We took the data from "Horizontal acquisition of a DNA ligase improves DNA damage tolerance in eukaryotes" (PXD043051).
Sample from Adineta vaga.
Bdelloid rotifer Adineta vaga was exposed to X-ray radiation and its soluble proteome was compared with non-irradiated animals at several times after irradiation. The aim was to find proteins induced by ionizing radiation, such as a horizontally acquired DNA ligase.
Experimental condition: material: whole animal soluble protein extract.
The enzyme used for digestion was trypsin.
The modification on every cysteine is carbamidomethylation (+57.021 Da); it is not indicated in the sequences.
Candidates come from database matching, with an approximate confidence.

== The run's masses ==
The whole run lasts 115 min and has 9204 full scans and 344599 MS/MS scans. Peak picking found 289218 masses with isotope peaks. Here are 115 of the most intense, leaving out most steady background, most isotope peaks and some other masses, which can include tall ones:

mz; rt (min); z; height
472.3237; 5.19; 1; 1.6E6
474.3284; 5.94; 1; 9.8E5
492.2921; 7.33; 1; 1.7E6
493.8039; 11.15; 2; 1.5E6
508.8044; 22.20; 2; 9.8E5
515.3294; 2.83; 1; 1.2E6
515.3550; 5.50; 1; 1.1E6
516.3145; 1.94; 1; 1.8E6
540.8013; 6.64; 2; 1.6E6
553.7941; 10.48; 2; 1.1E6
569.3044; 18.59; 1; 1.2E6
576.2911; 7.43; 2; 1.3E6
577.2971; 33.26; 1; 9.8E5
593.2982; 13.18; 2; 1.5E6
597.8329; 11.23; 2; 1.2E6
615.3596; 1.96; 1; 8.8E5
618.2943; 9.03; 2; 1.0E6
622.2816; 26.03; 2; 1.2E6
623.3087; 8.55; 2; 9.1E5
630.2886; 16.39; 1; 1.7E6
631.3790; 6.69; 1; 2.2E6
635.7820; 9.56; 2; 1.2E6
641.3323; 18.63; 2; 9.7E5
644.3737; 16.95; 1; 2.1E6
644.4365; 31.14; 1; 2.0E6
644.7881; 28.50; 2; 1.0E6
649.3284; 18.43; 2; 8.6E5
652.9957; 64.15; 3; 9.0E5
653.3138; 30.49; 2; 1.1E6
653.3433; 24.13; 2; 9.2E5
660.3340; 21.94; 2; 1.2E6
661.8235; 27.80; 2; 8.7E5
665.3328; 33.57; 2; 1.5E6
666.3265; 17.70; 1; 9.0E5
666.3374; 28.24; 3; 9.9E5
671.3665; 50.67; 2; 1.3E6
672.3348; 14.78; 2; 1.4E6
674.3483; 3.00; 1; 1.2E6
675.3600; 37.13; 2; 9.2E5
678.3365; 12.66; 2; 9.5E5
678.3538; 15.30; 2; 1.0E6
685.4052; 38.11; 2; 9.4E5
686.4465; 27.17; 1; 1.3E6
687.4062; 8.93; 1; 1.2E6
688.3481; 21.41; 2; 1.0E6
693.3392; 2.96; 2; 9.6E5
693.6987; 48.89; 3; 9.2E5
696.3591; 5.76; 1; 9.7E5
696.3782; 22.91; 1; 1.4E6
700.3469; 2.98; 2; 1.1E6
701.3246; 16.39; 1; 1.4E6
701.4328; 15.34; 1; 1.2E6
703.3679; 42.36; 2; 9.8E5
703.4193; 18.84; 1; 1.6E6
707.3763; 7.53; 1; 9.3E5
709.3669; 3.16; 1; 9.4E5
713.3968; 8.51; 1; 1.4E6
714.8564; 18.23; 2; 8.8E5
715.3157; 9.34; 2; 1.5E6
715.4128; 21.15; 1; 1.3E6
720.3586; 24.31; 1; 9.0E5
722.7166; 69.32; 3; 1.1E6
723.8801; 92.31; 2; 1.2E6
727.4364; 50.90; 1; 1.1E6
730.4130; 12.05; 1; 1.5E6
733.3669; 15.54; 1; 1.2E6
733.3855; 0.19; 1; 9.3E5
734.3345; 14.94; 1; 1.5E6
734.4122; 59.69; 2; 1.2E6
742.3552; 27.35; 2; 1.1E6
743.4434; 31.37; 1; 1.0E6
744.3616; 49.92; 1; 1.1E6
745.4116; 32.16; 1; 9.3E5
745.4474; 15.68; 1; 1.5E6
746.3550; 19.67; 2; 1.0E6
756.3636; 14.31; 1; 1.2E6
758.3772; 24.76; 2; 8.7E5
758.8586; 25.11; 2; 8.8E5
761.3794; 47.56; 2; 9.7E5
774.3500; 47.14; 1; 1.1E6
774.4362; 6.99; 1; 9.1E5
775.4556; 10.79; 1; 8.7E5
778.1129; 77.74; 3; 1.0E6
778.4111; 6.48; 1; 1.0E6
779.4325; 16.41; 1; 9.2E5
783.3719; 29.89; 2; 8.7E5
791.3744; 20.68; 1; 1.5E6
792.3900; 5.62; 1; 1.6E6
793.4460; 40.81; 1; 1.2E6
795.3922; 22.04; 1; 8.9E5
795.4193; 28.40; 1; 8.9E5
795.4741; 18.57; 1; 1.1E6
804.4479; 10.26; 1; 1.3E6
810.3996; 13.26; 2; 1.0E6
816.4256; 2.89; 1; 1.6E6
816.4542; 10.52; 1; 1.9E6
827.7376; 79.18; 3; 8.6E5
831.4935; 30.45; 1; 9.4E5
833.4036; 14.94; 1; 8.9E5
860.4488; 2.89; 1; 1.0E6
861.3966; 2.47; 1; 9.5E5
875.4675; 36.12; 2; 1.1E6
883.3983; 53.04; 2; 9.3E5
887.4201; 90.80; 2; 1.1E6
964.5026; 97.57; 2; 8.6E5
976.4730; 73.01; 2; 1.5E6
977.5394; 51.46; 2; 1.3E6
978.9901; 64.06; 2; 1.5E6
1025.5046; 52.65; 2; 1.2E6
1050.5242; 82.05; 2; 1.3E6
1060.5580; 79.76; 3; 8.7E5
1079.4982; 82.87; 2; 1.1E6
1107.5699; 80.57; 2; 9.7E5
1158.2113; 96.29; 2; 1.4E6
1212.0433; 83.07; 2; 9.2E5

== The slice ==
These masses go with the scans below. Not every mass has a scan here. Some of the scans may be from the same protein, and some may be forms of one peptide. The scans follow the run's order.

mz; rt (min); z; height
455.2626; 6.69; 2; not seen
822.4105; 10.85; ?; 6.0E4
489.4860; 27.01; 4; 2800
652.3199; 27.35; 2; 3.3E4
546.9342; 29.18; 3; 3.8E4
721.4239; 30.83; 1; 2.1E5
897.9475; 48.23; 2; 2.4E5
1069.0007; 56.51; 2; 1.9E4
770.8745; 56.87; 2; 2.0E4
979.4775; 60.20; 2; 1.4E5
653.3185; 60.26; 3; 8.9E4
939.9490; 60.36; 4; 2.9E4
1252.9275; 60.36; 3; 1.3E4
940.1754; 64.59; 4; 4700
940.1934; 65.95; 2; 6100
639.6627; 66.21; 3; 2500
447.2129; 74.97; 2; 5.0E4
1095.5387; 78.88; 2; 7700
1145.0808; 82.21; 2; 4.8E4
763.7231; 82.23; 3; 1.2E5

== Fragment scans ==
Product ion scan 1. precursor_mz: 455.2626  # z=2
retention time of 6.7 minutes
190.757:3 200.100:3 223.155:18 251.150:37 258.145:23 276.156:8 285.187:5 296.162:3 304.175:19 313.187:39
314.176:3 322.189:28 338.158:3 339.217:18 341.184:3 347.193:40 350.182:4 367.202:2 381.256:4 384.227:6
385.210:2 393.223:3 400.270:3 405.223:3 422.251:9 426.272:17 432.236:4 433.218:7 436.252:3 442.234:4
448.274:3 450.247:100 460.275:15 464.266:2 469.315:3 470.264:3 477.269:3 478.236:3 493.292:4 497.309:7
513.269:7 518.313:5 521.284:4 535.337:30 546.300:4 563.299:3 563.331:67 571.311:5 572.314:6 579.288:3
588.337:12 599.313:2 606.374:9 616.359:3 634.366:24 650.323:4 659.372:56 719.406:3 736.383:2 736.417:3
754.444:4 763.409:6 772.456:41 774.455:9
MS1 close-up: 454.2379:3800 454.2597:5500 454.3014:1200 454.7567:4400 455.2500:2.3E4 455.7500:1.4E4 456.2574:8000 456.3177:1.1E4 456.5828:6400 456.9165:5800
Ion assignments: a2+ at 223.155; b2+ at 251.150; y2-H2O+ at 258.145; y2+ at 276.156; b3-H2O+ at 304.175; int. LAQ at 313.187; b3+ at 322.189; y3+ at 347.193; int. AQIA at 384.227; a4+ at 422.251; int. LAQI at 426.272; b4-H2O+ at 432.236; b4-NH3+ at 433.218; b4+ at 450.247; y4+ at 460.275; a5+ at 535.337; b5-NH3+ at 546.300; b5+ at 563.331; y5-NH3+ at 571.311; y5+ at 588.337; a6+ at 606.374; b6-H2O+ at 616.359; b6+ at 634.366; y6+ at 659.372; y7-H2O+ at 754.444; b7+ at 763.409; y7+ at 772.456
What it could be:
- HLAQIAEK 0.99
Protein: Histone-lysine N-methyltransferase, H3 lysine-79 specific (EDS130_LOCUS8222, A0A813X2P3, Adineta ricciae)

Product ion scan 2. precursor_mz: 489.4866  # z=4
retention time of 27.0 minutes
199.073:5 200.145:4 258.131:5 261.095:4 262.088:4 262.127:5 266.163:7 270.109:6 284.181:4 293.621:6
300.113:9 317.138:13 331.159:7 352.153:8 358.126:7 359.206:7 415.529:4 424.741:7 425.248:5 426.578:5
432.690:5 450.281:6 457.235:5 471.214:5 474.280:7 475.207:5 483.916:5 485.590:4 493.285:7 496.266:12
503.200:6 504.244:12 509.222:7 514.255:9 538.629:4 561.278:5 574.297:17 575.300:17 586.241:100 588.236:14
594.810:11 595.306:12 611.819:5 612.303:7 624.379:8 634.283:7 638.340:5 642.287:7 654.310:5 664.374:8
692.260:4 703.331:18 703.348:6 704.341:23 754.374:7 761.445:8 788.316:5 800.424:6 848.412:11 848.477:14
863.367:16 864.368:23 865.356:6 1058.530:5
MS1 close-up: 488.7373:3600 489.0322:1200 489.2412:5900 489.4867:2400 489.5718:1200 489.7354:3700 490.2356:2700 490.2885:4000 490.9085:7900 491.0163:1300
Ion assignments: y2-H2O+ at 266.163; int. PGD at 270.109; b5++ at 293.621; b2-NH3+ at 300.113; b2+ at 317.138; y7++ at 424.741; y12+++ at 457.235; b4+ at 471.214; y8++ at 474.280; y4-H2O+ at 493.285; y10++ at 575.300; b5+ at 586.241; y11-H2O++ at 594.810; y11-NH3++ at 595.306; y5+ at 624.379; y6+ at 761.445; b7-H2O+ at 788.316; y7+ at 848.477
What it could be:
- CRPGDYGSDVSHLNLHK 0.99
Protein: Histone-lysine N-methyltransferase, H3 lysine-79 specific (EDS130_LOCUS8222, A0A813X2P3, Adineta ricciae)

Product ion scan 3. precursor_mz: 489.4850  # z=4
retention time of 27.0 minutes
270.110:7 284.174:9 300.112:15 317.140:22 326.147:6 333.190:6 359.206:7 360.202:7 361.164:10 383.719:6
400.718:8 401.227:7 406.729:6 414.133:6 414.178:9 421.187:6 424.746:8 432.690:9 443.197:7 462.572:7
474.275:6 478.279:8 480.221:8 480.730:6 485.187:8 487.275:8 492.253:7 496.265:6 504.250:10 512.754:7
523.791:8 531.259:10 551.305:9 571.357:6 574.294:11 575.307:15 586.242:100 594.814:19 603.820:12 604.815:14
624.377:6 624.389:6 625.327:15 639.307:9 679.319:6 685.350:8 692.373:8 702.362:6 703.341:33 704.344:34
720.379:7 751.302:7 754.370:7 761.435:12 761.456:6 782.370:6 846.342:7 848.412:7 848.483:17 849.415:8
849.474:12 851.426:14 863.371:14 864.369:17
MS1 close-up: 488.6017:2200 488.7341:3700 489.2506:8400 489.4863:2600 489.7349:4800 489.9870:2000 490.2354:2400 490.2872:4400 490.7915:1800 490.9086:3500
Same precursor as scan 2 and at about the same time. Recurring here: that scan's b2+, b5+, y5+, y6+, y7+, y7++, y8++ and y10++.
Ion assignments: int. PGD at 270.110; y2+ at 284.174; b2-NH3+ at 300.112; b2+ at 317.140; y7++ at 424.746; y8++ at 474.275; int. HLNL at 478.279; y10++ at 575.307; b5+ at 586.242; y11-H2O++ at 594.814; y11++ at 603.820; y5+ at 624.377; y12++ at 685.350; y6+ at 761.435; y7+ at 848.483
What it could be:
- CRPGDYGSDVSHLNLHK 0.99
Protein: Histone-lysine N-methyltransferase, H3 lysine-79 specific (EDS130_LOCUS8222, A0A813X2P3, Adineta ricciae)

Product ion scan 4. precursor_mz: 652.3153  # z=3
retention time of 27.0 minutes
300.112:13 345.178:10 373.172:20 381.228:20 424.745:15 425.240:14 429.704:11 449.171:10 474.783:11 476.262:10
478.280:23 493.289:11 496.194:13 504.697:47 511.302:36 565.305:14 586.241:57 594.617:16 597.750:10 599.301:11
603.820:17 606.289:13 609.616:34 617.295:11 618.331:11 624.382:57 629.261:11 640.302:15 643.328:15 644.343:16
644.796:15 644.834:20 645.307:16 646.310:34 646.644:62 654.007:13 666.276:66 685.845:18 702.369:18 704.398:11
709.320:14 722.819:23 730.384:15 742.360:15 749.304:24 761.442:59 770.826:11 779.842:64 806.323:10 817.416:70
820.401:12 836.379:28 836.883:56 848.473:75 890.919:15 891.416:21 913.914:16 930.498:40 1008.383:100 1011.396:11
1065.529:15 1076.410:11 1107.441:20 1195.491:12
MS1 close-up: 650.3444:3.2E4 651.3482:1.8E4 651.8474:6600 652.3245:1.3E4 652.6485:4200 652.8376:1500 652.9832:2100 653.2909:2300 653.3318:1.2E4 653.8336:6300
The same neutral mass as scan 2, in a different charge state and at about the same time. Shared peaks include scan 2's b5+, y5+, y6+, y7+ and y7++.
Ion assignments: b2-NH3+ at 300.112; y6++ at 381.228; y7++ at 424.745; int. HLNL at 478.280; y4-H2O+ at 493.289; b9++ at 504.697; y4+ at 511.302; b5+ at 586.241; b11++ at 597.750; y11++ at 603.820; y5+ at 624.382; precursor-H2O+++ at 646.310; precursor-NH3+++ at 646.644; b12++ at 666.276; b13++ at 722.819; b6+ at 749.304; y6+ at 761.442; b14-H2O++ at 770.826; b14++ at 779.842; b7+ at 806.323; b15++ at 836.379; b15++ isotope at 836.883; y7+ at 848.473; b9+ at 1008.383; b10+ at 1107.441
What it could be:
- CRPGDYGSDVSHLNLHK 0.99
Protein: Histone-lysine N-methyltransferase, H3 lysine-79 specific (EDS130_LOCUS8222, A0A813X2P3, Adineta ricciae)

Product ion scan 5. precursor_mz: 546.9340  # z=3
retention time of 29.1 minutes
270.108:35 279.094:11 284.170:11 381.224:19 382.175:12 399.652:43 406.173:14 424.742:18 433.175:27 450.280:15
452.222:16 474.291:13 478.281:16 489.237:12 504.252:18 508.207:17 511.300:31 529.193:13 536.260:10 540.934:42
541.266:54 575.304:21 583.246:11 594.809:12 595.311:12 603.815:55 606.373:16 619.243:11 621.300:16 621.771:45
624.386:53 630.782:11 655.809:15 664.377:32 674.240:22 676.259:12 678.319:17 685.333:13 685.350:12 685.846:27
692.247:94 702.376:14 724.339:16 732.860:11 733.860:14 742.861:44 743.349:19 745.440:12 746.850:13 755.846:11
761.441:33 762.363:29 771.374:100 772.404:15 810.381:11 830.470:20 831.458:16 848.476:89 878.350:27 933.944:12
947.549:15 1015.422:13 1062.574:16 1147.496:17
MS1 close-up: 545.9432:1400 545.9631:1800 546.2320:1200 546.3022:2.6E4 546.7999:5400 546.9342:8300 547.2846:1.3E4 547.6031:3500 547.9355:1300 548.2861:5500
Relative to scan 3, the neutral mass is about 316.13 Da lighter. The peaks in common include scan 3's y2+, y5+, y6+, y7+, y7++, y10++, y11++ and y12++. Shifted by that mass: scan 3's b5+ to 270.108 (b3+ here).
Ion assignments: b3+ at 270.108; y2+ at 284.170; y6++ at 381.224; y7++ at 424.742; b4+ at 433.175; int. HLNL at 478.281; b10++ at 508.207; y4+ at 511.300; precursor-H2O+++ at 540.934; precursor-NH3+++ at 541.266; y10++ at 575.304; y11-H2O++ at 594.809; y11-NH3++ at 595.311; y11++ at 603.815; b12++ at 621.771; y5+ at 624.386; b7-H2O+ at 674.240; b13++ at 678.319; y12++ at 685.350; b7+ at 692.247; y13-H2O++ at 733.860; y13++ at 742.861; b14++ at 746.850; y6+ at 761.441; y14-H2O++ at 762.363; y14++ at 771.374; y7-H2O+ at 830.470; y7-NH3+ at 831.458; y7+ at 848.476; b9+ at 878.350; y8+ at 947.549; b10+ at 1015.422; y9+ at 1062.574
What it could be:
- PGDYGSDVSHLNLHK 0.99
Protein: Histone-lysine N-methyltransferase, H3 lysine-79 specific (EDS130_LOCUS8222, A0A813X2P3, Adineta ricciae)

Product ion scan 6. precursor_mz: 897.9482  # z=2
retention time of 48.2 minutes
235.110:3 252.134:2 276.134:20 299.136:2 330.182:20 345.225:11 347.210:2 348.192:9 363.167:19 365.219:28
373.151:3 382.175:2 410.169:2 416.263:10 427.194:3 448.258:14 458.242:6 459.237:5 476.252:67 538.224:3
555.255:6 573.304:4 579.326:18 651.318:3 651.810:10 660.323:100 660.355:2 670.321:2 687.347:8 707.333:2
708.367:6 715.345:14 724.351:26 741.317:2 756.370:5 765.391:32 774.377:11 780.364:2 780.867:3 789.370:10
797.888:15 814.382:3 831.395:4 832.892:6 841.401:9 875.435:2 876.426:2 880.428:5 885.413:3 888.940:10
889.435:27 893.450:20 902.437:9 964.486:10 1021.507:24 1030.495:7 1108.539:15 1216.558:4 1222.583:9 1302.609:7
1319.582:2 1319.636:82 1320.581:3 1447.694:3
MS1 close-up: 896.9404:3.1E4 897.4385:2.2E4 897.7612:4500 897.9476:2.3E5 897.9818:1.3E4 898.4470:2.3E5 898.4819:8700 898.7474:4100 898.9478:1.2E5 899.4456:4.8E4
Ion assignments: int. SF at 235.110; int. FQ at 276.134; int. PNS at 299.136; b3-H2O+ at 330.182; y3+ at 345.225; b3+ at 348.192; int. SFQ at 363.167; y4+ at 416.263; int. QPNS at 427.194; a4+ at 448.258; b4-H2O+ at 458.242; b4+ at 476.252; int. PNSGAQ at 555.255; b5+ at 573.304; y5+ at 579.326; y13-H2O++ at 651.318; y13-NH3++ at 651.810; y13++ at 660.323; b6-NH3+ at 670.321; b6+ at 687.347; y6+ at 708.367; y14-H2O++ at 715.345; y14++ at 724.351; b7-H2O+ at 756.370; y7+ at 765.391; b7+ at 774.377; y15-NH3++ at 789.370; y15++ at 797.888; b8+ at 831.395; y16-NH3++ at 832.892; y16++ at 841.401; y8-H2O+ at 875.435; y8-NH3+ at 876.426; b9-NH3+ at 885.413; precursor-H2O++ at 888.940; precursor-NH3++ at 889.435; y8+ at 893.450; b9+ at 902.437; y9+ at 964.486; y10+ at 1021.507; b10+ at 1030.495; y11+ at 1108.539; b12+ at 1216.558; y12+ at 1222.583; y13-NH3+ at 1302.609; y13+ at 1319.636; y14+ at 1447.694
What it could be:
- ISFQPNSGAQGEYAGLR 0.99
Protein: Histone-lysine N-methyltransferase, H3 lysine-79 specific (EDS130_LOCUS8222, A0A813X2P3, Adineta ricciae)

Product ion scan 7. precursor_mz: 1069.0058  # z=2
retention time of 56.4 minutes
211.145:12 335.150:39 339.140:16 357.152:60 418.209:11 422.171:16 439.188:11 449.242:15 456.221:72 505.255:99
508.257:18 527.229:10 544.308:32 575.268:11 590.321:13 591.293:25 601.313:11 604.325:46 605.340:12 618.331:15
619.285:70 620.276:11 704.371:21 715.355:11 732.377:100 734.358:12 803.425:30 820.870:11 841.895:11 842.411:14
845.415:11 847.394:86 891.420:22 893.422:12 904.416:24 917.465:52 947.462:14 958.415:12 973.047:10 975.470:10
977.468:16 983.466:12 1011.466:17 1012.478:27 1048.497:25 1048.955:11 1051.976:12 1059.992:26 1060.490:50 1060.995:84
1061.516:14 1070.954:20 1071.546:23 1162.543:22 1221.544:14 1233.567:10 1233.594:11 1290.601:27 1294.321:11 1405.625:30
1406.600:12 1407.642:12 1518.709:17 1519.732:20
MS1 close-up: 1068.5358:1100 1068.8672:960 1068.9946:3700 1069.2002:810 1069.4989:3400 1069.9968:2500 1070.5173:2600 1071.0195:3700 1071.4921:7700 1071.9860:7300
Ion assignments: y2+ at 335.150; b4-H2O+ at 339.140; b4+ at 357.152; b5-NH3+ at 439.188; b5+ at 456.221; y4+ at 505.255; a6+ at 591.293; y5+ at 604.325; b6+ at 619.285; a7+ at 704.371; b7+ at 732.377; y7+ at 803.425; b8+ at 847.394; b9+ at 904.416; y8+ at 917.465; b10-NH3+ at 958.415; y18++ at 983.466; y9+ at 1048.497; precursor-H2O++ at 1059.992; precursor-NH3++ at 1060.490; precursor-NH3++ isotope at 1060.995; y10+ at 1162.543; y11+ at 1233.594; y12+ at 1290.601; b14+ at 1405.625; y14+ at 1518.709
What it could be:
- NGGQVYLDGANMNAQVGLCR 0.99
Protein: Histone-lysine N-methyltransferase, H3 lysine-79 specific (EDS130_LOCUS8222, A0A813X2P3, Adineta ricciae)

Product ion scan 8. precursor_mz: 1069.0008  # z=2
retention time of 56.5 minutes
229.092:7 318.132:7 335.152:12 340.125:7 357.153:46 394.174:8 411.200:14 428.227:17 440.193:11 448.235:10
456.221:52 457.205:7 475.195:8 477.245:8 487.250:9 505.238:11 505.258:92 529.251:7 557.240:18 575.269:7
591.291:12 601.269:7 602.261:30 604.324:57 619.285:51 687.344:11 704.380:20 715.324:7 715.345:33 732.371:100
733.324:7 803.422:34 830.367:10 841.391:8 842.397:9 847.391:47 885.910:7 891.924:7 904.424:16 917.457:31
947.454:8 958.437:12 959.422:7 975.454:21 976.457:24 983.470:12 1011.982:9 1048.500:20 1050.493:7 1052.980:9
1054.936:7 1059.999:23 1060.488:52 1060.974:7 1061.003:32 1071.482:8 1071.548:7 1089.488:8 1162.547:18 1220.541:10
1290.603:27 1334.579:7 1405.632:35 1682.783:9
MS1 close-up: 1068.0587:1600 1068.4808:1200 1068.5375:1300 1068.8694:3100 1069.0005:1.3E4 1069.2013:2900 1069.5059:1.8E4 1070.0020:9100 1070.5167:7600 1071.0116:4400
Same precursor as scan 7 and at about the same time. Shared peaks include scan 7's y4+, y5+, y7+, y8+, y9+, y10+, y12+ and y18++.
Ion assignments: b3+ at 229.092; y2+ at 335.152; b4-NH3+ at 340.125; b4+ at 357.153; a5+ at 428.227; y3+ at 448.235; b5+ at 456.221; y4+ at 505.258; a6+ at 591.291; b6-H2O+ at 601.269; b6-NH3+ at 602.261; y5+ at 604.324; b6+ at 619.285; b7-NH3+ at 715.345; b7+ at 732.371; y7+ at 803.422; b8-NH3+ at 830.367; y15++ at 841.391; b8+ at 847.391; b9+ at 904.424; y8+ at 917.457; a10+ at 947.454; b10-NH3+ at 958.437; b10+ at 975.454; b10+ isotope at 976.457; y18++ at 983.470; y19++ at 1011.982; y9+ at 1048.500; precursor-H2O++ at 1059.999; precursor-NH3++ at 1060.488; b11-H2O+ at 1071.482; b11+ at 1089.488; y10+ at 1162.547; b12+ at 1220.541; y12+ at 1290.603; b13+ at 1334.579; b14+ at 1405.632
What it could be:
- NGGQVYLDGANMNAQVGLCR 0.99
Protein: Histone-lysine N-methyltransferase, H3 lysine-79 specific (EDS130_LOCUS8222, A0A813X2P3, Adineta ricciae)

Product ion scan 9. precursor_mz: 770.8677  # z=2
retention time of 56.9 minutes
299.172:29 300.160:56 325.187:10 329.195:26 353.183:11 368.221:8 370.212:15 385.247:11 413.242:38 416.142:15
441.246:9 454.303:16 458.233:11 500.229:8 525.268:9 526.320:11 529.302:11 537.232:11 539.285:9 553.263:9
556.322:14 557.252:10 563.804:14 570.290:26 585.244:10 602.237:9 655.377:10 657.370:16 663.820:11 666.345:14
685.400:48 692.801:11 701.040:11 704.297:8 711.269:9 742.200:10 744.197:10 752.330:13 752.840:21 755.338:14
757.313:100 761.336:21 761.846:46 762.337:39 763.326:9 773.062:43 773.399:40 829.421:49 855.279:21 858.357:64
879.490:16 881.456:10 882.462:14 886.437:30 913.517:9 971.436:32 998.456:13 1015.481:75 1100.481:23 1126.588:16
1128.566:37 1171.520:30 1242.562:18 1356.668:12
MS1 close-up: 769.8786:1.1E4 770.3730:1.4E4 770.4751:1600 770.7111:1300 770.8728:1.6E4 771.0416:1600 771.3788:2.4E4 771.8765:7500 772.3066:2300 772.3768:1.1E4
Ion assignments: b3+ at 299.172; b4-NH3+ at 353.183; b4+ at 370.212; b5+ at 441.246; y4+ at 500.229; b6-NH3+ at 553.263; b6+ at 570.290; int. PCSWA at 602.237; b7-NH3+ at 666.345; y6+ at 757.313; y7+ at 858.357; y8+ at 971.436; y9+ at 1100.481; y10+ at 1171.520; y11+ at 1242.562
What it could be:
- LNAAAELTPCSWAH 0.99
Protein: Histone-lysine N-methyltransferase, H3 lysine-79 specific (EDS130_LOCUS8222, A0A813X2P3, Adineta ricciae)

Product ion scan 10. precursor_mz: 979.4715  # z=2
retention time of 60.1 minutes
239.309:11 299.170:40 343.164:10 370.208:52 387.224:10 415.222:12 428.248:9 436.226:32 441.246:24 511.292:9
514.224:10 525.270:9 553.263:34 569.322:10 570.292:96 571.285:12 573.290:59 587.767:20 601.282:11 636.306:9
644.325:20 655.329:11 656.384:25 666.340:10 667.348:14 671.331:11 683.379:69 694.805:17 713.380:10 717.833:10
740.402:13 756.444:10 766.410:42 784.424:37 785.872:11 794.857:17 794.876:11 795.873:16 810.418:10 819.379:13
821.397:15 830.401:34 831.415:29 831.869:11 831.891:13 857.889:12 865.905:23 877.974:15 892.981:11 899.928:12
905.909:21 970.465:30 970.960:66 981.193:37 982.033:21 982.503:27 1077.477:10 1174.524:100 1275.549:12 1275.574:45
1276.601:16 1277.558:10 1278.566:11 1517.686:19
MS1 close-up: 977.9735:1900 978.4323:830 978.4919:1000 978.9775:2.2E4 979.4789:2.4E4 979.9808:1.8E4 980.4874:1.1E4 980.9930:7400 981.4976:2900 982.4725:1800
Against scan 9, this peptide measures about 417.21 Da heavier. The peaks in common include scan 9's b3+, b4+, b5+ and b6+. Shifted by that mass: scan 9's y6+ to 1174.524 (y9+ here), y7+ to 1275.574 (y10+ here), y9+ to 1517.686 (y12+ here).
Ion assignments: b3+ at 299.170; int. AAAE at 343.164; b4+ at 370.208; int. AELT at 415.222; y3+ at 436.226; b5+ at 441.246; b6-NH3+ at 553.263; b6+ at 570.292; y4+ at 573.290; y9++ at 587.767; y5+ at 644.325; b7-NH3+ at 666.340; b7+ at 683.379; b8-H2O+ at 766.410; b8+ at 784.424; y13-H2O++ at 785.872; y13++ at 794.876; y14-H2O++ at 821.397; y6+ at 830.401; y15++ at 865.905; precursor-H2O++ at 970.465; precursor-NH3++ at 970.960; y8+ at 1077.477; y9+ at 1174.524; y10+ at 1275.574; y12+ at 1517.686
What it could be:
- LNAAAELTPCSWAHFNR 0.99
Protein: Histone-lysine N-methyltransferase, H3 lysine-79 specific (EDS130_LOCUS8222, A0A813X2P3, Adineta ricciae)

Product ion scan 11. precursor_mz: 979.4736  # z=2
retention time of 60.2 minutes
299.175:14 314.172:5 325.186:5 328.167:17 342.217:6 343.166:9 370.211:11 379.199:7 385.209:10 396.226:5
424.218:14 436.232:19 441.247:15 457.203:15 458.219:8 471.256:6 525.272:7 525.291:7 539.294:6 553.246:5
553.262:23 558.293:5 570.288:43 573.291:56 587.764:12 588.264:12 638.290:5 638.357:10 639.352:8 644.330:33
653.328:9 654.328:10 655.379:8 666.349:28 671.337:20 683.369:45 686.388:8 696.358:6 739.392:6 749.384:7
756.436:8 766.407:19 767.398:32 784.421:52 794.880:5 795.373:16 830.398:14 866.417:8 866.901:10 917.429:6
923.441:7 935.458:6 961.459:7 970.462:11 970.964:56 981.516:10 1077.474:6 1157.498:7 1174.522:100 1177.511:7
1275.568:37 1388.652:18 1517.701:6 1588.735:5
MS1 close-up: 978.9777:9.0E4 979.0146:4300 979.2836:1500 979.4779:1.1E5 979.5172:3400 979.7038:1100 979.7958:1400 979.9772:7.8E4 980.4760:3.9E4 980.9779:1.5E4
The same precursor as scan 10 and at about the same time. The peaks in common include that scan's y5+, y6+, y8+, y9+, y9++, y10+, y12+ and y13++.
Ion assignments: b3+ at 299.175; int. AEL at 314.172; a4+ at 342.217; b4+ at 370.211; int. AAEL at 385.209; b5-NH3+ at 424.218; y3+ at 436.232; b5+ at 441.247; b6-NH3+ at 553.262; b6+ at 570.288; y4+ at 573.291; y9++ at 587.764; y9++ isotope at 588.264; y10++ at 638.290; y5+ at 644.330; a7+ at 655.379; b7-NH3+ at 666.349; b7+ at 683.369; b8-H2O+ at 766.407; b8-NH3+ at 767.398; b8+ at 784.421; y13++ at 794.880; y6+ at 830.398; y7+ at 917.429; precursor-H2O++ at 970.462; precursor-NH3++ at 970.964; y8+ at 1077.474; y9-NH3+ at 1157.498; y9+ at 1174.522; y10+ at 1275.568; y11+ at 1388.652; y12+ at 1517.701; y13+ at 1588.735
What it could be:
- LNAAAELTPCSWAHFNR 0.99
Protein: Histone-lysine N-methyltransferase, H3 lysine-79 specific (EDS130_LOCUS8222, A0A813X2P3, Adineta ricciae)

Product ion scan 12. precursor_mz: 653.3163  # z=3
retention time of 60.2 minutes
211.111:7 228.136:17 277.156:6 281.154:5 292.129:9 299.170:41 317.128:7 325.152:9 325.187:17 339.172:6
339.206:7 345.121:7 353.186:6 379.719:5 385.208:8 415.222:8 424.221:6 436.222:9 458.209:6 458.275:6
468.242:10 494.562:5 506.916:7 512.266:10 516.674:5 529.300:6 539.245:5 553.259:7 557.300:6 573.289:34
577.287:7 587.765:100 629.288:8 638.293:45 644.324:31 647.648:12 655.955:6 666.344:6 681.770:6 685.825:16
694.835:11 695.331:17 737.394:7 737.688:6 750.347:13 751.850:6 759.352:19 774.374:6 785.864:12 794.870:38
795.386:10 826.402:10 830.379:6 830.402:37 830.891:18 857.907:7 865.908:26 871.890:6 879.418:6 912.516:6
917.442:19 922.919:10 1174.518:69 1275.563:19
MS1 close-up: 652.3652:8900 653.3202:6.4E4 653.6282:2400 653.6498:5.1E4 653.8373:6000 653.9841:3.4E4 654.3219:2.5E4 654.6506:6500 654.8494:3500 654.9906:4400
The same neutral mass as scan 10, at another charge and at about the same time. Shared peaks include scan 10's y4+, y5+, y6+, y9+, y9++, y10+, y13++ and y15++.
Ion assignments: b2-NH3+ at 211.111; b2+ at 228.136; b3+ at 299.170; int. PCS at 345.121; b4-NH3+ at 353.186; int. AAEL at 385.208; b5-NH3+ at 424.221; y3+ at 436.222; y8++ at 539.245; b6-NH3+ at 553.259; y4+ at 573.289; y9++ at 587.765; y10-H2O++ at 629.288; y10++ at 638.293; y5+ at 644.324; precursor-NH3+++ at 647.648; b7-NH3+ at 666.344; y11-H2O++ at 685.825; y11++ at 694.835; y11++ isotope at 695.331; y12-H2O++ at 750.347; y12++ at 759.352; y13-H2O++ at 785.864; y13++ at 794.870; b15-H2O++ at 826.402; y14++ at 830.379; y6+ at 830.402; y15++ at 865.908; y7+ at 917.442; y16++ at 922.919; y9+ at 1174.518; y10+ at 1275.563
What it could be:
- LNAAAELTPCSWAHFNR 0.99
Protein: Histone-lysine N-methyltransferase, H3 lysine-79 specific (EDS130_LOCUS8222, A0A813X2P3, Adineta ricciae)

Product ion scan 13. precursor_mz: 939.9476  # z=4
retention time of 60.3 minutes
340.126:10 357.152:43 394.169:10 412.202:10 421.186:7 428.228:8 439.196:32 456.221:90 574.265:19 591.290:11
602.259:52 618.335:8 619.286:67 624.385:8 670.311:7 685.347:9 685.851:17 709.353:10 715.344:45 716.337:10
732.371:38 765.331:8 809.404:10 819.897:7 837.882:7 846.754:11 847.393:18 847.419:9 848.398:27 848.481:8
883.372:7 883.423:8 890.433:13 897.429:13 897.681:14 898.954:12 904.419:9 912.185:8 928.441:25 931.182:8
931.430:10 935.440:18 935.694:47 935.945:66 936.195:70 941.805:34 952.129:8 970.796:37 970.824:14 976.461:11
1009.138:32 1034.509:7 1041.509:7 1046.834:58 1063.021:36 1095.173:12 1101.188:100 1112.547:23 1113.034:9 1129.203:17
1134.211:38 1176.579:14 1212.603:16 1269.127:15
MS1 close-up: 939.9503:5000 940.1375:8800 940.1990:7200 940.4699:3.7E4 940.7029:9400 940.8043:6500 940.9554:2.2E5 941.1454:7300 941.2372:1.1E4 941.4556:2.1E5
Compared with scan 7, this peptide measures about 1619.76 Da heavier. Recurring here: that scan's b4+, b5+, b6+, b7+, b8+ and b9+.
Ion assignments: b4-NH3+ at 340.126; b4+ at 357.152; a5+ at 428.228; b5-NH3+ at 439.196; b5+ at 456.221; a6+ at 591.290; b6-NH3+ at 602.259; b6+ at 619.286; y5+ at 624.385; y12++ at 685.347; b7-NH3+ at 715.344; b7+ at 732.371; y15++ at 819.897; b8+ at 847.393; y7+ at 848.481; b9+ at 904.419; precursor-H2O++++ at 935.440; precursor-NH3++++ at 935.694; precursor-NH3++++ isotope at 935.945; precursor-NH3++++ 2nd isotope at 936.195; y27+++ at 970.796; y28+++ at 1009.138; y18++ at 1034.509; y29+++ at 1046.834; y19++ at 1063.021; y30+++ at 1101.188; y20++ at 1112.547; y31+++ at 1134.211; y21++ at 1176.579; y23++ at 1269.127
What it could be:
- NGGQVYLDGANMNAQVGLCRPGDYGSDVSHLNLHK 0.90
Protein: Histone-lysine N-methyltransferase, H3 lysine-79 specific (EDS130_LOCUS8222, A0A813X2P3, Adineta ricciae)

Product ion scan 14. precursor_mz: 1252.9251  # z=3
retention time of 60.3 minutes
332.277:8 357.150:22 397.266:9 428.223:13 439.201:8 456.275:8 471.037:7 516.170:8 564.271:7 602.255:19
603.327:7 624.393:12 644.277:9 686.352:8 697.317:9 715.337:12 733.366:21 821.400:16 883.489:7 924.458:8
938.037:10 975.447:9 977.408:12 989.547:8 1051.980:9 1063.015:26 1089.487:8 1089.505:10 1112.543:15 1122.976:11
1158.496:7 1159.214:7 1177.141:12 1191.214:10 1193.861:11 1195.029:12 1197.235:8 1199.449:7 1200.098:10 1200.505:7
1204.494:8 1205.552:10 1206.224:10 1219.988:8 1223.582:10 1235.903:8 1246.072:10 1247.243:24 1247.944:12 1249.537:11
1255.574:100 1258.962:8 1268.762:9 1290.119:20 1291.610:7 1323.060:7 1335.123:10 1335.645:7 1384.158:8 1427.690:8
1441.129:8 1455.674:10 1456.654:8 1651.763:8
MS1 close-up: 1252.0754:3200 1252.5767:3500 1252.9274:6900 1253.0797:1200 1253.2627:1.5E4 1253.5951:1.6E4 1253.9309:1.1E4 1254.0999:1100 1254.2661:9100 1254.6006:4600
The same neutral mass as scan 13, in a different charge state and at about the same time. The peaks in common include scan 13's b4+, y5+, y19++ and y20++.
Ion assignments: b4+ at 357.150; b5-NH3+ at 439.201; b6-NH3+ at 602.255; y5+ at 624.393; b7-NH3+ at 715.337; b10+ at 975.447; y19++ at 1063.015; b11+ at 1089.505; y20++ at 1112.543; precursor-NH3+++ at 1247.243; y27++ at 1455.674
What it could be:
- NGGQVYLDGANMNAQVGLCRPGDYGSDVSHLNLHK 0.60
Protein: Histone-lysine N-methyltransferase, H3 lysine-79 specific (EDS130_LOCUS8222, A0A813X2P3, Adineta ricciae), if the peptide is right

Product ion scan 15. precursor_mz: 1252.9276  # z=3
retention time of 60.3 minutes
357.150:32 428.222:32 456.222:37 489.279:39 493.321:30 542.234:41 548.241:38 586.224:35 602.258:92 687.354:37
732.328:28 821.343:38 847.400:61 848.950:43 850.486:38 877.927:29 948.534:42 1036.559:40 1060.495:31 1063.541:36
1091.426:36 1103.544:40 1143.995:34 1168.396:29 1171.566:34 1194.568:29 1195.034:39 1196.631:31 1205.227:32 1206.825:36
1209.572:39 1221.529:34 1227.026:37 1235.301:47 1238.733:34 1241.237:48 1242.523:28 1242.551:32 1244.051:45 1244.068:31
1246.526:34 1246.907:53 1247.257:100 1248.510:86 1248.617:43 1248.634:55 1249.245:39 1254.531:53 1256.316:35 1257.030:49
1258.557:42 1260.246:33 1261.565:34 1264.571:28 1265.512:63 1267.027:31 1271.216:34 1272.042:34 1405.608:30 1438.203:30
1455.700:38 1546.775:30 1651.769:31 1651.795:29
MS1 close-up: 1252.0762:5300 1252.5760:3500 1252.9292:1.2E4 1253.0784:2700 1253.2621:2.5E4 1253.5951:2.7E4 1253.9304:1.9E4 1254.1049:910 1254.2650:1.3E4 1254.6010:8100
Same neutral mass as scan 13, in a different charge state and at about the same time. Shared peaks include scan 13's b4+, b5+ and b8+.
Ion assignments: b4+ at 357.150; b5+ at 456.222; b6-NH3+ at 602.258; b8+ at 847.400; y20-H2O++ at 1103.544; b23++ at 1194.568; precursor-H2O+++ at 1246.907; precursor-NH3+++ at 1247.257; b14+ at 1405.608; y27++ at 1455.700
What it could be:
- NGGQVYLDGANMNAQVGLCRPGDYGSDVSHLNLHK 0.60
Protein: Histone-lysine N-methyltransferase, H3 lysine-79 specific (EDS130_LOCUS8222, A0A813X2P3, Adineta ricciae), if the peptide is right

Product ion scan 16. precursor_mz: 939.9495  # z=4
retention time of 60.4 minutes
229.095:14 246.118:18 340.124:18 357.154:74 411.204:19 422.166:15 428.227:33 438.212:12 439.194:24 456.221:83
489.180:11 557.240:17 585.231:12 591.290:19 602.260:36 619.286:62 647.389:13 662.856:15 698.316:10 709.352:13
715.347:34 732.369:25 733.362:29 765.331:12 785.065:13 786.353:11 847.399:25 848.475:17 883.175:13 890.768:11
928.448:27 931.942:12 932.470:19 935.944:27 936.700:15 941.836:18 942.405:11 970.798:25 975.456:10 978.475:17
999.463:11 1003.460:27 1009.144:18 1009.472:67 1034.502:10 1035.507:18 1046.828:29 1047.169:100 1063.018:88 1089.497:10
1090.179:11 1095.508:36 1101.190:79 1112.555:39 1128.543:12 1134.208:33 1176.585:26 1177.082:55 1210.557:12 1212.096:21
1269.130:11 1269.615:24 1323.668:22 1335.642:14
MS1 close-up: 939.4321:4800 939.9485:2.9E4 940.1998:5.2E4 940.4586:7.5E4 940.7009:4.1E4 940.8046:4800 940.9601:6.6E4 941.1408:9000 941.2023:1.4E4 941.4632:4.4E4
The same precursor as scan 13 and at about the same time. Shared peaks include that scan's y20++, y21++, y23++, y27+++, y28+++, y29+++, y30+++ and y31+++.
Ion assignments: b3+ at 229.095; b4-NH3+ at 340.124; b4+ at 357.154; a5+ at 428.227; b5-H2O+ at 438.212; b5-NH3+ at 439.194; b5+ at 456.221; a6+ at 591.290; b6-NH3+ at 602.260; b6+ at 619.286; b7-NH3+ at 715.347; b7+ at 732.369; b8+ at 847.399; y7+ at 848.475; y27+++ at 970.798; b10+ at 975.456; y28+++ at 1009.144; y18++ at 1034.502; y29+++ at 1046.828; y29+++ isotope at 1047.169; y19++ at 1063.018; b11+ at 1089.497; y30+++ at 1101.190; y20++ at 1112.555; y31+++ at 1134.208; y21++ at 1176.585; y21++ isotope at 1177.082; y22++ at 1212.096; y23++ at 1269.130
What it could be:
- NGGQVYLDGANMNAQVGLCRPGDYGSDVSHLNLHK 0.90
Protein: Histone-lysine N-methyltransferase, H3 lysine-79 specific (EDS130_LOCUS8222, A0A813X2P3, Adineta ricciae)

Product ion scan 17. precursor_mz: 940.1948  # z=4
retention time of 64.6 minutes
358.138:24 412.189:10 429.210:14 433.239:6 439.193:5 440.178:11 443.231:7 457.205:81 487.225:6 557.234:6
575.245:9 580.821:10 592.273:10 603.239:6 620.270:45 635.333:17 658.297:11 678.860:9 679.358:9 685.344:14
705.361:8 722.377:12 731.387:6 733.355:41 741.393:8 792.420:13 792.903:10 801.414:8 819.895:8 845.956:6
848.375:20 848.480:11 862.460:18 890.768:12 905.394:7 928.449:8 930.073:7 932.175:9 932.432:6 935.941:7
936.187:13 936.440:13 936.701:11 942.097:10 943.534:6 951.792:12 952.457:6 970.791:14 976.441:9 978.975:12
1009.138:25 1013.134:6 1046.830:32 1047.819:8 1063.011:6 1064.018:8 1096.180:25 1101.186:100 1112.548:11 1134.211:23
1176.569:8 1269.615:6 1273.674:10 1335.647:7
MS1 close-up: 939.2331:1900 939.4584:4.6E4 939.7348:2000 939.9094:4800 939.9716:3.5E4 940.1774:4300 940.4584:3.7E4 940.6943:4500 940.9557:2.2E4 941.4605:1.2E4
Compared with scan 16, this peptide measures about 0.98 Da heavier. Recurring here: scan 16's y19++, y20++, y21++, y27+++, y28+++, y29+++, y30+++ and y31+++. Shifted by that mass: that scan's b4+ to 358.138, b5+ to 457.205, b6+ to 620.270, b7+ to 733.355, b8+ to 848.375.
Ion assignments: b4+ at 358.138; a5+ at 429.210; b5-H2O+ at 439.193; b5-NH3+ at 440.178; b5+ at 457.205; a6+ at 592.273; b6-NH3+ at 603.239; b6+ at 620.270; y12++ at 685.344; a7+ at 705.361; b7+ at 733.355; y15++ at 819.895; b8+ at 848.375; y7+ at 848.480; b9+ at 905.394; precursor-NH3++++ at 935.941; precursor-NH3++++ isotope at 936.187; precursor-NH3++++ 2nd isotope at 936.440; y26+++ at 951.792; y27+++ at 970.791; b10+ at 976.441; y28+++ at 1009.138; y29+++ at 1046.830; y19++ at 1063.011; y30+++ at 1101.186; y20++ at 1112.548; y31+++ at 1134.211; y21++ at 1176.569
What it could be:
- N(+0.98)GGQVYLDGANMNAQVGLCRPGDYGSDVSHLNLHK 0.85
Protein: Histone-lysine N-methyltransferase, H3 lysine-79 specific (EDS130_LOCUS8222, A0A813X2P3, Adineta ricciae)

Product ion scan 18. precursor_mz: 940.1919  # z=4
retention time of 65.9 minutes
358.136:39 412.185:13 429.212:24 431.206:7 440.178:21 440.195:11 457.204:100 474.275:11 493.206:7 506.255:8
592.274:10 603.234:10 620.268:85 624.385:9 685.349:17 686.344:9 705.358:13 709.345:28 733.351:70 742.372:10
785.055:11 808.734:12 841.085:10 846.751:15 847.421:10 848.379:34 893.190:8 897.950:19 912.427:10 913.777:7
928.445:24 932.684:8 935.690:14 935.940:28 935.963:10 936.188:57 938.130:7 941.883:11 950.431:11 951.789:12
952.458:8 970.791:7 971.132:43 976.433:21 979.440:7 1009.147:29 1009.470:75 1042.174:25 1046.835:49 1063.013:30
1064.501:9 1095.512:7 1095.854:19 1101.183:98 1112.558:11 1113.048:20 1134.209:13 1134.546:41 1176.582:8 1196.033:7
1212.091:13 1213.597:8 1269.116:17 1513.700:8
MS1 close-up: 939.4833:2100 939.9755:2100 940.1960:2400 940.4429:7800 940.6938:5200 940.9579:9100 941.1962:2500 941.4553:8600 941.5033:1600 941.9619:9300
The same precursor as scan 17. Shared peaks include that scan's y20++, y21++, y26+++, y27+++, y28+++, y29+++, y30+++ and y31+++.
Ion assignments: b4+ at 358.136; a5+ at 429.212; b5-NH3+ at 440.178; b5+ at 457.204; y8++ at 474.275; a6+ at 592.274; b6-NH3+ at 603.234; b6+ at 620.268; y5+ at 624.385; y12++ at 685.349; a7+ at 705.358; b7+ at 733.351; b8+ at 848.379; y16++ at 897.950; precursor-H2O++++ at 935.690; precursor-NH3++++ at 935.940; precursor-NH3++++ isotope at 936.188; y26+++ at 951.789; y27+++ at 970.791; b10+ at 976.433; y28+++ at 1009.147; y29+++ at 1046.835; y19++ at 1063.013; y30+++ at 1101.183; y20++ at 1112.558; y31+++ at 1134.209; y31+++ isotope at 1134.546; y21++ at 1176.582; y22++ at 1212.091; y23++ at 1269.116
What it could be:
- N(+0.98)GGQVYLDGANMNAQVGLCRPGDYGSDVSHLNLHK 0.85
Protein: Histone-lysine N-methyltransferase, H3 lysine-79 specific (EDS130_LOCUS8222, A0A813X2P3, Adineta ricciae)

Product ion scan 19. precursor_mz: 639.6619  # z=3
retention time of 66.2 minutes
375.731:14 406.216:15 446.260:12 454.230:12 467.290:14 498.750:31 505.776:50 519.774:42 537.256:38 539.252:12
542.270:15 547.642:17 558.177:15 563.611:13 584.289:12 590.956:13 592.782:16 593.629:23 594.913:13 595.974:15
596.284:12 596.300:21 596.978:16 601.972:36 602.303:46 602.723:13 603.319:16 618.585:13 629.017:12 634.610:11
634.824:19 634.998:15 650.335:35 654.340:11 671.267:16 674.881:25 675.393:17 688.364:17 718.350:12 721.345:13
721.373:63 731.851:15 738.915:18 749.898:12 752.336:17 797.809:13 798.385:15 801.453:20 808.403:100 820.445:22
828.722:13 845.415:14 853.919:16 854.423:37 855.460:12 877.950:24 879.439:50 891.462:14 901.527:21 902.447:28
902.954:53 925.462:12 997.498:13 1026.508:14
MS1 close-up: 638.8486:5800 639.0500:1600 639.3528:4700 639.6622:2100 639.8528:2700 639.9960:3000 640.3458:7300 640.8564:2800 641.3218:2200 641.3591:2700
Ion assignments: y4+ at 406.216; b10++ at 519.774; y5+ at 537.256; y6+ at 650.335; y14++ at 718.350; y7+ at 721.373; y8+ at 808.403; y17-NH3++ at 845.415; y17++ at 853.919; y9+ at 879.439; b9+ at 891.462; y18++ at 902.447; y18++ isotope at 902.954; y10+ at 1026.508
What it could be:
- IPISAHGTNFASAIMAGMK 0.99
Protein: Histone-lysine N-methyltransferase, H3 lysine-79 specific (EDS130_LOCUS8222, A0A813X2P3, Adineta ricciae)

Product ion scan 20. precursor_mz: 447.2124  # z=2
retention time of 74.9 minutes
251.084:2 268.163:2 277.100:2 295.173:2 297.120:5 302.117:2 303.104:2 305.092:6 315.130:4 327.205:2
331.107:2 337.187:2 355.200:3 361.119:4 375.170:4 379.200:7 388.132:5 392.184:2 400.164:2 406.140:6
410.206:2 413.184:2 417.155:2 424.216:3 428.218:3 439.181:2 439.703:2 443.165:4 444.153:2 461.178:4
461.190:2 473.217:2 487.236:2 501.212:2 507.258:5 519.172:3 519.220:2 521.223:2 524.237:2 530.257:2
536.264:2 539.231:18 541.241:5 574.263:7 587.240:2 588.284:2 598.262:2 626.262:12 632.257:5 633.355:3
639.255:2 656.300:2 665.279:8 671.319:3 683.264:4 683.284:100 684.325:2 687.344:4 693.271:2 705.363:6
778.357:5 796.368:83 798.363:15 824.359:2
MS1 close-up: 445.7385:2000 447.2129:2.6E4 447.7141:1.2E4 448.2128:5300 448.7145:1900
Ion assignments: b3+ at 268.163; int. GSC at 305.092; a4+ at 327.205; b4-H2O+ at 337.187; b4+ at 355.200; y3+ at 379.200; int. GSCT at 406.140; y4-H2O+ at 521.223; y4+ at 539.231; b6-H2O+ at 598.262; y5+ at 626.262; y6-H2O+ at 665.279; y6+ at 683.284; y7-H2O+ at 778.357; y7+ at 796.368
What it could be:
- PLGSCTMK 0.99
Protein: Histone-lysine N-methyltransferase, H3 lysine-79 specific (EDS130_LOCUS8222, A0A813X2P3, Adineta ricciae)

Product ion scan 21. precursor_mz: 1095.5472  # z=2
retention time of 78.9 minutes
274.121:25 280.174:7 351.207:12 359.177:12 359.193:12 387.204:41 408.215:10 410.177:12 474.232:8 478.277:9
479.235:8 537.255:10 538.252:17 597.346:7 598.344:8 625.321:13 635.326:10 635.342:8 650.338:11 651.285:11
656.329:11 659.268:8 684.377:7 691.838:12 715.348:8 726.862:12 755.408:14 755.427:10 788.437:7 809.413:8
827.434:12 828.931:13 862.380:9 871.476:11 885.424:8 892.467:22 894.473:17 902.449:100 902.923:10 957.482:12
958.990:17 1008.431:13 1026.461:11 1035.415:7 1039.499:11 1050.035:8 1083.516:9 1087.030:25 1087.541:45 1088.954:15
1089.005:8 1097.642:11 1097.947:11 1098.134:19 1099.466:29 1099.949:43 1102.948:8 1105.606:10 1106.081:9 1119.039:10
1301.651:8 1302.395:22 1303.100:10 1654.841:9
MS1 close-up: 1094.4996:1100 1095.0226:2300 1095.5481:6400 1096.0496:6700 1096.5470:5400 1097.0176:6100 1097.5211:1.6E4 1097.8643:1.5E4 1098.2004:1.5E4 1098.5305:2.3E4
Relative to scan 19, this peptide measures about 273.12 Da heavier. The peaks in common include scan 19's y5+, y6+ and y18++. Shifted by that mass, divided by the ion's charge: scan 19's b10++ to 656.329 (b12++ here).
Ion assignments: b2+ at 274.121; b3+ at 387.204; int. HGTN at 410.177; y5+ at 537.255; b5+ at 597.346; y6+ at 650.338; b12++ at 656.329; b6+ at 684.377; b13++ at 691.838; b14-NH3++ at 726.862; b7+ at 755.408; b16++ at 827.434; b8+ at 892.467; y18++ at 902.449; y19++ at 958.990; precursor-NH3++ at 1087.030; precursor-NH3++ isotope at 1087.541
What it could be:
- CLIPISAHGTNFASAIMAGMK 0.99
Protein: Histone-lysine N-methyltransferase, H3 lysine-79 specific (EDS130_LOCUS8222, A0A813X2P3, Adineta ricciae)

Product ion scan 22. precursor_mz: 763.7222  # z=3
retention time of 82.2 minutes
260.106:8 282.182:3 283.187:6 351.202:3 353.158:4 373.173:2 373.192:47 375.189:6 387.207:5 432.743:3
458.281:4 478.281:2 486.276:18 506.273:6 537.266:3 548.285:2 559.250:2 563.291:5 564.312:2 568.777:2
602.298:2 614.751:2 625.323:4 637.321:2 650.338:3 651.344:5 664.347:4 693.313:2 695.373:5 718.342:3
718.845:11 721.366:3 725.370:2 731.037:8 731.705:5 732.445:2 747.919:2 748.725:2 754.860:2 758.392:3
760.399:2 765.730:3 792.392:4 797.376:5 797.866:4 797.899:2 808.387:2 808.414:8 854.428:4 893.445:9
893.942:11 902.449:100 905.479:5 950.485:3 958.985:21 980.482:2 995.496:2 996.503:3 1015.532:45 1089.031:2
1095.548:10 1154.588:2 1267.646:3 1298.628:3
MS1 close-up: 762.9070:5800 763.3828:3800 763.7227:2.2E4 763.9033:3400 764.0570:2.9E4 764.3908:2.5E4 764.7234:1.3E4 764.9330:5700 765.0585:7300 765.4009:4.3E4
Compared with scan 21, the neutral mass is about 99.06 Da heavier. Recurring here: scan 21's y6+, y18++ and y19++. Moved by the same mass: that scan's b2+ to 373.192 (b3+ here), b3+ to 486.276 (b4+ here).
Ion assignments: b2+ at 260.106; int. SAHG at 353.158; b3+ at 373.192; int. CLI at 387.207; a4+ at 458.281; b4+ at 486.276; int. PISAH at 506.273; int. PISAHG at 563.291; y6+ at 650.338; y14++ at 718.342; y7+ at 721.366; y16++ at 797.376; y8+ at 808.414; y18-H2O++ at 893.445; y18-NH3++ at 893.942; y18++ at 902.449; y19-NH3++ at 950.485; y19++ at 958.985; y20++ at 1015.532; y21++ at 1095.548; y13+ at 1298.628
What it could be:
- VCLIPISAHGTNFASAIMAGMK 0.90
Protein: Histone-lysine N-methyltransferase, H3 lysine-79 specific (EDS130_LOCUS8222, A0A813X2P3, Adineta ricciae)

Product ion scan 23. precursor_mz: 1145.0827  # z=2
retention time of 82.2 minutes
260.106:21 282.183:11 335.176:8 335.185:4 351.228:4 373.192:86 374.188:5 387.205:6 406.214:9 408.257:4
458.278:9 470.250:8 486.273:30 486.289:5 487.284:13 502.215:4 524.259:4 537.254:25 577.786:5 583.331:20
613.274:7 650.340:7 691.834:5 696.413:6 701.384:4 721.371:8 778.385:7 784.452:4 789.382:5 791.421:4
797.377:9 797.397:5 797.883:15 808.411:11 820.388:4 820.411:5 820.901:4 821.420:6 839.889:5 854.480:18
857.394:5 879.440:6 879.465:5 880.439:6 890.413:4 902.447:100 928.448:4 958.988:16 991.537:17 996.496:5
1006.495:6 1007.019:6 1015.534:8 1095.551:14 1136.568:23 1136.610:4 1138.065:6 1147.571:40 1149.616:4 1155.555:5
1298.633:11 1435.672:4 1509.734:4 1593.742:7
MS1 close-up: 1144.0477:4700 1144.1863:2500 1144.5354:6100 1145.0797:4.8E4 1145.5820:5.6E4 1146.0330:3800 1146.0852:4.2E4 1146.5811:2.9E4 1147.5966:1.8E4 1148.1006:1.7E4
The same neutral mass as scan 22, at another charge and at about the same time. Shared peaks include scan 22's y7+, y8+, y13+, y16++, y18++, y19++, y20++ and y21++.
Ion assignments: b2+ at 260.106; y3+ at 335.176; b3+ at 373.192; int. CLI at 387.205; y4+ at 406.214; a4+ at 458.278; b4+ at 486.273; y5+ at 537.254; b5+ at 583.331; y6+ at 650.340; b6+ at 696.413; y7+ at 721.371; y16++ at 797.377; y16++ isotope at 797.883; y8+ at 808.411; b16++ at 820.411; b8+ at 854.480; y9+ at 879.440; y9+ isotope at 880.439; y18++ at 902.447; y19++ at 958.988; b9+ at 991.537; b20++ at 1006.495; y20-NH3++ at 1007.019; y20++ at 1015.534; y21++ at 1095.551; precursor-NH3++ at 1136.568; b11+ at 1149.616; y13+ at 1298.633; y14+ at 1435.672; y16+ at 1593.742
What it could be:
- VCLIPISAHGTNFASAIMAGMK 0.99
Protein: Histone-lysine N-methyltransferase, H3 lysine-79 specific (EDS130_LOCUS8222, A0A813X2P3, Adineta ricciae)

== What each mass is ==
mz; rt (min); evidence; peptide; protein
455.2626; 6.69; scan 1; HLAQIAEK; Histone-lysine N-methyltransferase, H3 lysine-79 specific (A0A813X2P3)
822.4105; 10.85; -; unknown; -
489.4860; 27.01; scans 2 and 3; CRPGDYGSDVSHLNLHK; Histone-lysine N-methyltransferase, H3 lysine-79 specific (A0A813X2P3)
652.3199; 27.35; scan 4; CRPGDYGSDVSHLNLHK; Histone-lysine N-methyltransferase, H3 lysine-79 specific (A0A813X2P3)
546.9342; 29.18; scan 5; PGDYGSDVSHLNLHK; Histone-lysine N-methyltransferase, H3 lysine-79 specific (A0A813X2P3)
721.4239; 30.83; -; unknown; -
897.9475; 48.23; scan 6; ISFQPNSGAQGEYAGLR; Histone-lysine N-methyltransferase, H3 lysine-79 specific (A0A813X2P3)
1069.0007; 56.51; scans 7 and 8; NGGQVYLDGANMNAQVGLCR; Histone-lysine N-methyltransferase, H3 lysine-79 specific (A0A813X2P3)
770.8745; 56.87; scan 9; LNAAAELTPCSWAH; Histone-lysine N-methyltransferase, H3 lysine-79 specific (A0A813X2P3)
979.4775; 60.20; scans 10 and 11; LNAAAELTPCSWAHFNR; Histone-lysine N-methyltransferase, H3 lysine-79 specific (A0A813X2P3)
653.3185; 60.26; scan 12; LNAAAELTPCSWAHFNR; Histone-lysine N-methyltransferase, H3 lysine-79 specific (A0A813X2P3)
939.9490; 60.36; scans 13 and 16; NGGQVYLDGANMNAQVGLCRPGDYGSDVSHLNLHK; Histone-lysine N-methyltransferase, H3 lysine-79 specific (A0A813X2P3)
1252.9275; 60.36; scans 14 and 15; NGGQVYLDGANMNAQVGLCRPGDYGSDVSHLNLHK (uncertain); Histone-lysine N-methyltransferase, H3 lysine-79 specific (A0A813X2P3), if the peptide is right
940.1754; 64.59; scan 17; N(+0.98)GGQVYLDGANMNAQVGLCRPGDYGSDVSHLNLHK; Histone-lysine N-methyltransferase, H3 lysine-79 specific (A0A813X2P3)
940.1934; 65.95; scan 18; N(+0.98)GGQVYLDGANMNAQVGLCRPGDYGSDVSHLNLHK; Histone-lysine N-methyltransferase, H3 lysine-79 specific (A0A813X2P3)
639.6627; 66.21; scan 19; IPISAHGTNFASAIMAGMK; Histone-lysine N-methyltransferase, H3 lysine-79 specific (A0A813X2P3)
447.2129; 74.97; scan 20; PLGSCTMK; Histone-lysine N-methyltransferase, H3 lysine-79 specific (A0A813X2P3)
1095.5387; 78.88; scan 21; CLIPISAHGTNFASAIMAGMK; Histone-lysine N-methyltransferase, H3 lysine-79 specific (A0A813X2P3)
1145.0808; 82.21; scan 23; VCLIPISAHGTNFASAIMAGMK; Histone-lysine N-methyltransferase, H3 lysine-79 specific (A0A813X2P3)
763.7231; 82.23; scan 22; VCLIPISAHGTNFASAIMAGMK; Histone-lysine N-methyltransferase, H3 lysine-79 specific (A0A813X2P3)

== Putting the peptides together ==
- Scans 1, 2, 3, 4, 5, 6, 7, 8, 9, 10, 11, 12, 13, 16, 17, 18, 19, 20, 21, 22 and 23: 12 peptides of Histone-lysine N-methyltransferase, H3 lysine-79 specific (EDS130_LOCUS8222, A0A813X2P3, Adineta ricciae). These scans cover residues 535-559, 592-608, 624-645, 661-668 and 701-735 of its 1887 residues. Scans 14 and 15 may belong here too.